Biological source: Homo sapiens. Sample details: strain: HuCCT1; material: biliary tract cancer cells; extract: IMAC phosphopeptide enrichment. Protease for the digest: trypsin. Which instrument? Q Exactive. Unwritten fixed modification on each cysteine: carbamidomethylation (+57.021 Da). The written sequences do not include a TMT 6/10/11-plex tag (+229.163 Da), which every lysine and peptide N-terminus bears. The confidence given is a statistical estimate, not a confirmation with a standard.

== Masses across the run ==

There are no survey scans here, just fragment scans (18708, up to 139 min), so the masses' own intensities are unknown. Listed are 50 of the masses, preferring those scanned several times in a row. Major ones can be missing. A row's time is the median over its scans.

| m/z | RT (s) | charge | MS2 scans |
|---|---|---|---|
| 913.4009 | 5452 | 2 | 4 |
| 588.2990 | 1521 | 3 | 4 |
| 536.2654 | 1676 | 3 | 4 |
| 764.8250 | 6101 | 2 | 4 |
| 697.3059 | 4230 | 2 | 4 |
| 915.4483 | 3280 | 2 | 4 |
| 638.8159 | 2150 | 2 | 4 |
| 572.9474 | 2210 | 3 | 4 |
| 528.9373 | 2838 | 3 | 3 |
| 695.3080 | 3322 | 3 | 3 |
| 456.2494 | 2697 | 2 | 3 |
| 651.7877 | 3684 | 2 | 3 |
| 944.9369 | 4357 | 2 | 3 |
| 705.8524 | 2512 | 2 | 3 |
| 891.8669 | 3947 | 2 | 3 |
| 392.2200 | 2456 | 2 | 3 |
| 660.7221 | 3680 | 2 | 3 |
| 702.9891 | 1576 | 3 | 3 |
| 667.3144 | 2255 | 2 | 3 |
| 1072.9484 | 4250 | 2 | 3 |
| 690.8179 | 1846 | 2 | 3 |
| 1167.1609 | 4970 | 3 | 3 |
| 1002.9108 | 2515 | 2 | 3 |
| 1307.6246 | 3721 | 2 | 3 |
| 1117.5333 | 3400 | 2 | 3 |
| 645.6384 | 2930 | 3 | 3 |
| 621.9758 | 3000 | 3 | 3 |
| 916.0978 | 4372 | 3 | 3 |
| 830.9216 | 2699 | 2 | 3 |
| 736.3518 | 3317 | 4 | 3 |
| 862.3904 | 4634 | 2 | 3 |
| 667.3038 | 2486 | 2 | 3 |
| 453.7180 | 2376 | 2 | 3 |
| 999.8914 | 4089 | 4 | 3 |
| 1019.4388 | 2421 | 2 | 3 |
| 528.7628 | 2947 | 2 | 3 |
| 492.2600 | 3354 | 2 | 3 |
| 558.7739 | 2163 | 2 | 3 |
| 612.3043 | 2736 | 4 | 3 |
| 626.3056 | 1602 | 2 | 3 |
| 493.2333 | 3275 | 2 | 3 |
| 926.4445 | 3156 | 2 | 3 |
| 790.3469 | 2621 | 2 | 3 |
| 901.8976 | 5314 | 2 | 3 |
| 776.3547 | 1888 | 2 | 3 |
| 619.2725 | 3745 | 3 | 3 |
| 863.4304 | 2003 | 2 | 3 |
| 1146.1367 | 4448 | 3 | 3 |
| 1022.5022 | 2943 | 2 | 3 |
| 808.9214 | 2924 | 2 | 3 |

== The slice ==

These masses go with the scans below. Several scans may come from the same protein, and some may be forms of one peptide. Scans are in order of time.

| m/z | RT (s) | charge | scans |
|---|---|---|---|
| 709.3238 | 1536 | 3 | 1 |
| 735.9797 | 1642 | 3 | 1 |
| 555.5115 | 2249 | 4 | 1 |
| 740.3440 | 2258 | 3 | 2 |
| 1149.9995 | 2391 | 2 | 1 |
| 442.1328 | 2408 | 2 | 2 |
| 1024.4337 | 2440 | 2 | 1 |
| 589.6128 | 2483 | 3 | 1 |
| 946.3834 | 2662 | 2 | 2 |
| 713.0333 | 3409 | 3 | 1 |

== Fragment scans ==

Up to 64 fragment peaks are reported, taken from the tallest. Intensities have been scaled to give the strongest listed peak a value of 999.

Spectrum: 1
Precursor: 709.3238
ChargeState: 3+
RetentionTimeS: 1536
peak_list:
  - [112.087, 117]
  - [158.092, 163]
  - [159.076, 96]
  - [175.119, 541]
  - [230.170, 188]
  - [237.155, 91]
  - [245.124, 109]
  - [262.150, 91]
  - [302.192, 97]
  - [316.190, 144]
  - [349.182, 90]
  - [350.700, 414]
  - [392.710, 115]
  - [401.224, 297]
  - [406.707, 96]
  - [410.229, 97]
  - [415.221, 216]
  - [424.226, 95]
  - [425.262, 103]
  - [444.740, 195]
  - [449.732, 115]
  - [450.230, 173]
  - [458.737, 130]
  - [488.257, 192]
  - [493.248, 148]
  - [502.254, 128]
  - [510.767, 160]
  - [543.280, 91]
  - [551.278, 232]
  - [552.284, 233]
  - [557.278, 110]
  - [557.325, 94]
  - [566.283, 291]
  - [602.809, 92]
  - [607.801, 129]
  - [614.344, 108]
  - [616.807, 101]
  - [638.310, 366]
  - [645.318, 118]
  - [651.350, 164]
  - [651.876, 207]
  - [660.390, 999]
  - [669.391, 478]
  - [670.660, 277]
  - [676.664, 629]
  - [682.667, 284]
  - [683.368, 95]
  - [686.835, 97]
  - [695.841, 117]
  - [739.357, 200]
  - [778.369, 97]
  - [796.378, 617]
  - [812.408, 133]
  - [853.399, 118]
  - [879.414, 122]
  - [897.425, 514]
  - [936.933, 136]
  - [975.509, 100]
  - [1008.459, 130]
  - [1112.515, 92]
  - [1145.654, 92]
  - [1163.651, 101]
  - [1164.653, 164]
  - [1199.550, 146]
Interpreted peaks: precursor-H3PO4+++ 676.664, y8 796.378, y1 175.119, y9 897.425, b5-H3PO4++ 350.700, y6 638.310, b9-H3PO4++ 566.283, y5 551.278, b6-H3PO4++ 415.221, y7 739.357, intact tag 230.170, y4 450.230, y1-NH3 158.092, y12 1199.550, b4++ 316.190, y10-NH3 1008.459, b7-H3PO4++ 458.737, b8-H3PO4++ 502.254, y9-H2O 879.414, b11-H3PO4++ 645.318, imm R-NH3 112.087, b12-H3PO4++ 695.841, y2-NH3 245.124, b4-NH3 614.344, b10-H3PO4++ 616.807, y8-H2O 778.369, int TG 159.076, b3-NH3 557.325, y11 1112.515, b2++ 237.155, y2 262.150, y3 349.182
Proposed sequence: SRTGS(+79.97)ESSQTGTSTTSSR
Match confidence: near certain, 98%

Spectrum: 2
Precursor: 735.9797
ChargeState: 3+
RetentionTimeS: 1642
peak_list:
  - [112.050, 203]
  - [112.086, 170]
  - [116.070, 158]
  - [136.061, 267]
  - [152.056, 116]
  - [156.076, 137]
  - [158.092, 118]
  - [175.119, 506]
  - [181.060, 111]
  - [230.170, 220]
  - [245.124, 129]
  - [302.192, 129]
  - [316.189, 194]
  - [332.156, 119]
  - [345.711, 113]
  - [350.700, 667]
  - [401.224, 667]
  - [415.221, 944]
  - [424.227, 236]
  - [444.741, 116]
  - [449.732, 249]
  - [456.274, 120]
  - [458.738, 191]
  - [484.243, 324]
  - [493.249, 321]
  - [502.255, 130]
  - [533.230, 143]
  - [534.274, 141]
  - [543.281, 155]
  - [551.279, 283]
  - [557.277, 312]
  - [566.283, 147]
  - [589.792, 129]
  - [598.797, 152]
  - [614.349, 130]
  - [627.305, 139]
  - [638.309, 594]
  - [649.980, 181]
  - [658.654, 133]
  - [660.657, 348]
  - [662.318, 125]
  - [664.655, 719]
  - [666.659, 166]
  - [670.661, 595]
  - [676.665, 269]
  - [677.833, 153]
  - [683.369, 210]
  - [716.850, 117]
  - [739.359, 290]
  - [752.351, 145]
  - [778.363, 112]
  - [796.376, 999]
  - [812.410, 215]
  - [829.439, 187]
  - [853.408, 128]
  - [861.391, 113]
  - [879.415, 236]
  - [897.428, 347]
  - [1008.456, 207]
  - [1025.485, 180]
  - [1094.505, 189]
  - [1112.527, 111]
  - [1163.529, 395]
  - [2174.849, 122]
Compared with scan 1, this peptide measures about 79.97 Da heavier. Shared peaks include that scan's b4++, y1, y5, y6, y7, y8 and y9.
Interpreted peaks: y8 796.376, b6-H3PO4++ 415.221, b5-H3PO4++ 350.700, y6 638.309, y1 175.119, y9 897.428, y7 739.359, y5 551.279, y9-H2O 879.415, intact tag 230.170, y10-NH3 1008.456, b4++ 316.189, b7-H3PO4++ 458.738, y11-H3PO4 1094.505, b6-H3PO4 829.439, y10 1025.485, imm R-NH3 112.086, b4-NH3 614.349, y2-NH3 245.124, b2-NH3 456.274, y3-NH3 332.156, y1-NH3 158.092, y8-H2O 778.363
Proposed sequence: SRTGS(+79.97)ESS(+79.97)QTGTSTTSSR
Match confidence: likely, 80%
Other possibilities: SRTGS(+79.97)ESSQT(+79.97)GTSTTSSR [long shot, 10%]

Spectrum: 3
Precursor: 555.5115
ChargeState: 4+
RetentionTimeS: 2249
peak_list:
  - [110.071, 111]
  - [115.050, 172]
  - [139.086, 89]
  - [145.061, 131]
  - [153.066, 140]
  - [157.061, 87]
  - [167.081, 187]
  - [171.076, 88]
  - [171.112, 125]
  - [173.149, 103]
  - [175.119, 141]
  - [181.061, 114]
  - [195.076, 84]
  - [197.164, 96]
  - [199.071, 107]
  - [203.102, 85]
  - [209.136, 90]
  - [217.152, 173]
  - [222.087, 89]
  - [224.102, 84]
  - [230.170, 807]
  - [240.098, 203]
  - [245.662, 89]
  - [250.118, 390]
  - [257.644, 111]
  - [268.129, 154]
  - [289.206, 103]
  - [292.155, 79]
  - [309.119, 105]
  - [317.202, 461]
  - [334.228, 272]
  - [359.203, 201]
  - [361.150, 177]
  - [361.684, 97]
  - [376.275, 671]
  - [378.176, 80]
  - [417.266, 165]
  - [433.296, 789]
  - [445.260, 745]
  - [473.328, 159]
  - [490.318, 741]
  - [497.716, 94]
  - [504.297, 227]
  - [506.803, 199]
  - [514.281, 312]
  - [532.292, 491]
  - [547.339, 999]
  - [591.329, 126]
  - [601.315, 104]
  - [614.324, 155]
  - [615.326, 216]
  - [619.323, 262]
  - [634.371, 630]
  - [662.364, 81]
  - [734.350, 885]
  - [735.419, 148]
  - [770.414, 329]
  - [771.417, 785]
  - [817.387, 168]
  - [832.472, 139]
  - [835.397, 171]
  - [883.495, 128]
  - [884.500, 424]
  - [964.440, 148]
Interpreted peaks: y4 547.339, b5 734.350, intact tag 230.170, y2 433.296, b2 445.260, y3 490.318, y1 376.275, y5 634.371, b3 532.292, b1 317.202, b3-H2O 514.281, b4 619.323, a3 504.297, y2++ 217.152, int GG 115.050, b6 835.397, b6-H2O 817.387, a2 417.266, y6 735.419, b7 964.440, y7 832.472, int SG 145.061, a4 591.329, b4-H2O 601.315, a1 289.206, y3++ 245.662
Proposed sequence: SQSSDTEQQS(+79.97)PTSGGGK
Match confidence: near certain, 99%

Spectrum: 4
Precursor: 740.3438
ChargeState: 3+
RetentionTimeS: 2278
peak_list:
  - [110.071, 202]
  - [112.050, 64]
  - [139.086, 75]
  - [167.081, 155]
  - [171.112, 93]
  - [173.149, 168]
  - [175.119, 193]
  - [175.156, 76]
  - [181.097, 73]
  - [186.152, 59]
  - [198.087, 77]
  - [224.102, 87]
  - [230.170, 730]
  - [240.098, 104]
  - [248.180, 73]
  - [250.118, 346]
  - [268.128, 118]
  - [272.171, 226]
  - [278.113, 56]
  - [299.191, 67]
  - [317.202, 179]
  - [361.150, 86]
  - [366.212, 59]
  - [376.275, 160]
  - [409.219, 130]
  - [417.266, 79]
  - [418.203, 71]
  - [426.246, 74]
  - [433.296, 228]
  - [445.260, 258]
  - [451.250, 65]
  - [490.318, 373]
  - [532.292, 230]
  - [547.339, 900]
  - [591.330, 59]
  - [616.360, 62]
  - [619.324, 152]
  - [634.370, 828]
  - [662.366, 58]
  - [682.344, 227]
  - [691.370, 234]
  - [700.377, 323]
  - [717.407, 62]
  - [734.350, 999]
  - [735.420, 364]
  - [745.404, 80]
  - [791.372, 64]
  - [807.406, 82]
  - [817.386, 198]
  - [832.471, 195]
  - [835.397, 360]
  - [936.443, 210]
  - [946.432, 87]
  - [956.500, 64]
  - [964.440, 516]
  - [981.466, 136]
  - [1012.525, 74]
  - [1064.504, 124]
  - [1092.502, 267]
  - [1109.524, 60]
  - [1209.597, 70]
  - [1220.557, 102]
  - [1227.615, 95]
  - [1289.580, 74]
The same neutral mass as scan 3, at another charge and at about the same time. Recurring here: that scan's b7, y1, y2, y3, y4, y5, y6 and y7.
Interpreted peaks: b5 734.350, y4 547.339, y5 634.370, intact tag 230.170, b7 964.440, y3 490.318, y6 735.420, b6 835.397, b8 1092.502, b2 445.260, b3 532.292, y2 433.296, a7 936.443, b6-H2O 817.386, y7 832.471, b1 317.202, y1 376.275, b4 619.324, y8-H2O 981.466, a8 1064.504, b9 1220.557, b7-H2O 946.432, a6 807.406, a2 417.266, b10-H3PO4 1289.580, y8-H3PO4++ 451.250, y5-H2O 616.360, y6-H2O 717.407, y9-H2O 1109.524, a4 591.330
Proposed sequence: SQSSDTEQQS(+79.97)PTSGGGK
Match confidence: near certain, 99%

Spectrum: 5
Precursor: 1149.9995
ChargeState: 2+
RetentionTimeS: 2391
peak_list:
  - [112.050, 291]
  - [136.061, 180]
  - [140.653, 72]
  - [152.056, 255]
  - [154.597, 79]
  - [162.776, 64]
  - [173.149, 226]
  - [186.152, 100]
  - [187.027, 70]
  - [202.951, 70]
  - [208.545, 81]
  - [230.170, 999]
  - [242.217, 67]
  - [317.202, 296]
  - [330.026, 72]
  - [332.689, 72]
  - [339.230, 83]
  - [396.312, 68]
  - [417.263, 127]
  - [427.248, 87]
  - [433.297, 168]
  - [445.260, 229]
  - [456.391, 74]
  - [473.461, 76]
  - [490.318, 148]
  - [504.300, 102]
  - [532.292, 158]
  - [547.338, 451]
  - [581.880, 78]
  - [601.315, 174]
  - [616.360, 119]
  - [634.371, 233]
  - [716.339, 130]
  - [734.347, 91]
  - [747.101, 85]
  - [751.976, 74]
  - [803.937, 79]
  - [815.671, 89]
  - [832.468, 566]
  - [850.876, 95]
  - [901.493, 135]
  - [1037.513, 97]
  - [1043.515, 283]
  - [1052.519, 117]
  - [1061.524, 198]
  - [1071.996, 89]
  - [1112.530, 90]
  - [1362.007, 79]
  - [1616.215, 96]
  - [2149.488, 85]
Relative to scan 3, the neutral mass is about 79.97 Da heavier. Recurring here: scan 3's b2, b3, b5, y2, y3, y4, y5 and y7.
Interpreted peaks: intact tag 230.170, y7 832.468, y4 547.338, b1 317.202, y5 634.371, b2 445.260, b4-H2O 601.315, y2 433.297, b3 532.292, y3 490.318, y8-H3PO4 901.493, b5-H2O 716.339, a2 417.263, y5-H2O 616.360, a3 504.300, b5 734.347, b2-H2O 427.248
Proposed sequence: SQSSDT(+79.97)EQQS(+79.97)PTSGGGK
Match confidence: very likely, 85%
Other possibilities: SQSS(+79.97)DTEQQS(+79.97)PTSGGGK [long shot, 10%]

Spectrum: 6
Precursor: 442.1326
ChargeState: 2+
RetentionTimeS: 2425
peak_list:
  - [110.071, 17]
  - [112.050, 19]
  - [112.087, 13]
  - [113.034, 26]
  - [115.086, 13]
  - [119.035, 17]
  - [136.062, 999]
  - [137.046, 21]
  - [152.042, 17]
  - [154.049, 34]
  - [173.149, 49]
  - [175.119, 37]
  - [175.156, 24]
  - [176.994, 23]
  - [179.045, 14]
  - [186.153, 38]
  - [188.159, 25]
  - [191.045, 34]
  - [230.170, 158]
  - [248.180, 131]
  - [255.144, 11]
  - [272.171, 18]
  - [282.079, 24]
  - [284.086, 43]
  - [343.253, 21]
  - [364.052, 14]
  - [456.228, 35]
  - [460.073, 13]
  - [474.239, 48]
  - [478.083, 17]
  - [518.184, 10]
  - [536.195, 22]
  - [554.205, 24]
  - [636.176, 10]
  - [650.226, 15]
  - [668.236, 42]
Interpreted peaks: no assignments
Proposed sequence: unidentified

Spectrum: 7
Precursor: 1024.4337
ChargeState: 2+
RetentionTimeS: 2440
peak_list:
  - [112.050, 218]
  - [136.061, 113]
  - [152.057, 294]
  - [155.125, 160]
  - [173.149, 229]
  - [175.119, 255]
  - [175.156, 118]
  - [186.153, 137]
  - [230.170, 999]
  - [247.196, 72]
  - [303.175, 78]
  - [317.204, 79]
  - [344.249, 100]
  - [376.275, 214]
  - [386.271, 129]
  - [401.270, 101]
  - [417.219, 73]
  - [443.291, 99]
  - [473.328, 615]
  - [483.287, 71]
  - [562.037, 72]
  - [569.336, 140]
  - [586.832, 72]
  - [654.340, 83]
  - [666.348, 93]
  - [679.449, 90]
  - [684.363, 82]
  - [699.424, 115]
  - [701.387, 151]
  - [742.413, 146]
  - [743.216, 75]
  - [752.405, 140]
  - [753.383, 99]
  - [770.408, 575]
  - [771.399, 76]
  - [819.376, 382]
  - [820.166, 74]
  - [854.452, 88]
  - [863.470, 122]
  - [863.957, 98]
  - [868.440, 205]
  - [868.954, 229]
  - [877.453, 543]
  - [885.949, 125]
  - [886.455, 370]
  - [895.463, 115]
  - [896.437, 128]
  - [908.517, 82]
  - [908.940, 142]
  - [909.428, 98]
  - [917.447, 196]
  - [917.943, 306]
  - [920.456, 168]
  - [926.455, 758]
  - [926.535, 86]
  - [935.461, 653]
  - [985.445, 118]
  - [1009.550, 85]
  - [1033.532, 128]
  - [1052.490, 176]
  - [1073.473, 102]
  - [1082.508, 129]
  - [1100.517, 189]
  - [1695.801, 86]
Interpreted peaks: intact tag 230.170, b5-H3PO4 770.408, y7 819.376, y1 175.119, b4 701.387, b3-H2O 569.336, y10-H3PO4 1082.508, b1 386.271, y9-H3PO4 985.445, b4-NH3 684.363, y2 303.175, y3 417.219, b2-NH3 483.287
Proposed sequence: RNSNS(+79.97)PPS(+79.97)PSSMNQR
Match confidence: near certain, 98%

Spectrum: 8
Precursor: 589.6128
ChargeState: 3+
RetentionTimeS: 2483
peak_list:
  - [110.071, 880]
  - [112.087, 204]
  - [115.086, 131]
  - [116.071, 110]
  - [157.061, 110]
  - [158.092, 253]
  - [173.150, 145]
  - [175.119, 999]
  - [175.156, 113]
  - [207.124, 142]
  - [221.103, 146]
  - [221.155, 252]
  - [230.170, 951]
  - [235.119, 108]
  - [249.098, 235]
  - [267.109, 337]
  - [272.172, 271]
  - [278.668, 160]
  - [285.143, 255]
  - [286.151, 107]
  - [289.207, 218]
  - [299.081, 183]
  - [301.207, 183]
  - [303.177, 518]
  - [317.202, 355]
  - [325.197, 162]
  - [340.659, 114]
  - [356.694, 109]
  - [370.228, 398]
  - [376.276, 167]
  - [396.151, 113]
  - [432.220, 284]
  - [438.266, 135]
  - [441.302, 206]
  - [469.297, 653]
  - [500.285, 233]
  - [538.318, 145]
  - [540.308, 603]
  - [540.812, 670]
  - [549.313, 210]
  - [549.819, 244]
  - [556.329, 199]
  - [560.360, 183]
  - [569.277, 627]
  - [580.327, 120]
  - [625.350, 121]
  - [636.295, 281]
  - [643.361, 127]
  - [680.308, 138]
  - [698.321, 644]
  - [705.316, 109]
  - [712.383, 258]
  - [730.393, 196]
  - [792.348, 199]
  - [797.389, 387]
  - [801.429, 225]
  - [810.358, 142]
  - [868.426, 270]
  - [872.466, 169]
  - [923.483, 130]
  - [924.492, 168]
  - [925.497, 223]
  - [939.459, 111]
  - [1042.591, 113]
Interpreted peaks: y1 175.119, intact tag 230.170, imm H 110.071, b3-H3PO4 469.297, y5 698.321, y4 569.277, y2 303.177, b2-H3PO4 370.228, y6 797.389, int EH 267.109, y3 432.220, b4-H2O 636.295, y7 868.426, y4++ 285.143, y1-NH3 158.092, int EH-H2O 249.098, b7-H3PO4 801.429, imm R-NH3 112.087, b4-H3PO4 556.329, b6-H3PO4 730.393, b1 301.207, b8-H3PO4 872.466, b6-H2O 810.358, y5-H2O 680.308, b5-H3PO4 643.361, y5-H2O++ 340.659, int EHE 396.151, y8 939.459, y2-NH3 286.151
Proposed sequence: AS(+79.97)VSSSAAVEHEQR
Match confidence: near certain, 99%

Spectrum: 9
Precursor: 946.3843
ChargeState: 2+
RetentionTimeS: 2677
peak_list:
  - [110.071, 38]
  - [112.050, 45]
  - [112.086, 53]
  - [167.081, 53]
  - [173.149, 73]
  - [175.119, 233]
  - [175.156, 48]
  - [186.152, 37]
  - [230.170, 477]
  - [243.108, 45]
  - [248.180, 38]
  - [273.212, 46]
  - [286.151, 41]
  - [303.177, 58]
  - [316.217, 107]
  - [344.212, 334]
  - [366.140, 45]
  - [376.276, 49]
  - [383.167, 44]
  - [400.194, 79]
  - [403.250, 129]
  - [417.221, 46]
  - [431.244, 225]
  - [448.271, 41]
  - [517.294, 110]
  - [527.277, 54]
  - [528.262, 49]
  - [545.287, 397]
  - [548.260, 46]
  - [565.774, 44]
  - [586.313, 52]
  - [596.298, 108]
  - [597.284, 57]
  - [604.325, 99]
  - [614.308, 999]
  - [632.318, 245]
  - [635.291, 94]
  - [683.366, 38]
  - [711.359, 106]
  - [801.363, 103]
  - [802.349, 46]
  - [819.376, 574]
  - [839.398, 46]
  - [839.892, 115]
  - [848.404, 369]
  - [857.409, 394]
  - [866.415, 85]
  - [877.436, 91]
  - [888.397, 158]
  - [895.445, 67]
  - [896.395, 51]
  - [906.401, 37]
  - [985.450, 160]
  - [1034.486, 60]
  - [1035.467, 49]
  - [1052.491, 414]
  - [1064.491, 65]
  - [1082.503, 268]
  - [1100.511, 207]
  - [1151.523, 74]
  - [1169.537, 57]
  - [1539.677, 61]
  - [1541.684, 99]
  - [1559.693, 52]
Against scan 7, this peptide measures about 156.10 Da lighter. The peaks in common include scan 7's y1, y2, y3 and y7. Moved by the same mass: that scan's b4 to 545.287 (b3 here).
Interpreted peaks: b4-H3PO4 614.308, y7 819.376, intact tag 230.170, b3 545.287, b1 344.212, y10-H3PO4 1082.503, y1 175.119, b2 431.244, y9-H3PO4 985.450, a2 403.250, a3 517.294, a1 316.217, b5-H3PO4 711.359, y7-H2O 801.363, y5 635.291, y3-NH3 400.194, y2 303.177, b3-H2O 527.277, imm R-NH3 112.086, b3-NH3 528.262, y3 417.221, y4 548.260, y7-NH3 802.349, int NQ 243.108, y2-NH3 286.151
Proposed sequence: NSNS(+79.97)PPS(+79.97)PSSMNQR
Match confidence: near certain, 98%

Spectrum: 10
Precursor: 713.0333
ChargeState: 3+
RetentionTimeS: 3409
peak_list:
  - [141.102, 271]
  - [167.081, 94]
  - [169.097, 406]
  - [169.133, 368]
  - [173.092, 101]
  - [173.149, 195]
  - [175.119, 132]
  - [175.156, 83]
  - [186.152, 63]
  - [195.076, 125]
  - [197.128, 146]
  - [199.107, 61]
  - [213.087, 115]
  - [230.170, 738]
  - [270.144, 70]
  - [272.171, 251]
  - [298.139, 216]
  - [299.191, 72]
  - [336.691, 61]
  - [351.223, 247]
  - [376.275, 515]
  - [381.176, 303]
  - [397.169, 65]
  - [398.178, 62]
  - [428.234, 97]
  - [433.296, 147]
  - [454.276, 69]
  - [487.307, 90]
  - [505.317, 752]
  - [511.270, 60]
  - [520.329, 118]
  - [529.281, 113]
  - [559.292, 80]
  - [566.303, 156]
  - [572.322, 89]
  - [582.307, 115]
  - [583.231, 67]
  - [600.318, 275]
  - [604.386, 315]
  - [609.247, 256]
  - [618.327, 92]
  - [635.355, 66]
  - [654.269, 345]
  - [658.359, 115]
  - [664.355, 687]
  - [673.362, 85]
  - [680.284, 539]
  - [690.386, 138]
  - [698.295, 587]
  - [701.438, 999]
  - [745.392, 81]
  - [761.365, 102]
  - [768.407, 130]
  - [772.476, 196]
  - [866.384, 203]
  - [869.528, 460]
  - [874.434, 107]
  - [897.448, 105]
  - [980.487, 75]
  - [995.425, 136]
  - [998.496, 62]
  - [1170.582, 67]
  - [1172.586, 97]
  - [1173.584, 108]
Interpreted peaks: y4 701.438, y2 505.317, intact tag 230.170, b4 698.295, b4-H2O 680.284, y1 376.275, y6 869.528, int AP 169.097, int PV-CO 169.133, y3 604.386, b4-H3PO4 600.318, int AP-CO 141.102, b3-H2O 609.247, y4++ 351.223, int PAE 298.139, b6 866.384, y5 772.476, int PV 197.128, b7 995.425, b6-H3PO4 768.407, b3-H3PO4 529.281, b7-H3PO4 897.448, int TA 173.092, b2-H3PO4 428.234, y2-H2O 487.307, int TAP 270.144, b10-H3PO4 1170.582, b1 397.169, b8-H3PO4 998.496, int TP 199.107
Proposed sequence: S(+79.97)ETAPAETATPAPVEK
Match confidence: near certain, 99%

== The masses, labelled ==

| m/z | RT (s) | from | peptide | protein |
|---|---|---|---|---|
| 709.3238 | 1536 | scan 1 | SRTGS(+79.97)ESSQTGTSTTSSR | EIF4B |
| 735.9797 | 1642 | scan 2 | SRTGS(+79.97)ESS(+79.97)QTGTSTTSSR (site uncertain) | EIF4B |
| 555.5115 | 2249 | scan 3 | SQSSDTEQQS(+79.97)PTSGGGK | EIF4B |
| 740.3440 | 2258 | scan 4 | SQSSDTEQQS(+79.97)PTSGGGK | EIF4B |
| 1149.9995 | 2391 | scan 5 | SQSSDT(+79.97)EQQS(+79.97)PTSGGGK (site uncertain) | EIF4B |
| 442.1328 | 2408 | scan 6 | not assigned | - |
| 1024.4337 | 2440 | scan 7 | RNSNS(+79.97)PPS(+79.97)PSSMNQR | IRF2BP2 |
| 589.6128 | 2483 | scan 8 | AS(+79.97)VSSSAAVEHEQR | IRF2BP2 |
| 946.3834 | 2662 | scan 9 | NSNS(+79.97)PPS(+79.97)PSSMNQR | IRF2BP2 |
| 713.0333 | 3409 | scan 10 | S(+79.97)ETAPAETATPAPVEK | H1-5 |

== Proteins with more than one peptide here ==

- Scans 1, 2, 3, 4 and 5: 2 peptides of Eukaryotic translation initiation factor 4B (EIF4B, P23588). These scans cover residues 418-435 and 495-511 of its 611 residues.
- Scans 7, 8 and 9: 3 peptides of Interferon regulatory factor 2-binding protein 2 (IRF2BP2, Q7Z5L9). These scans cover residues 239-252 and 453-467 of its 587 residues.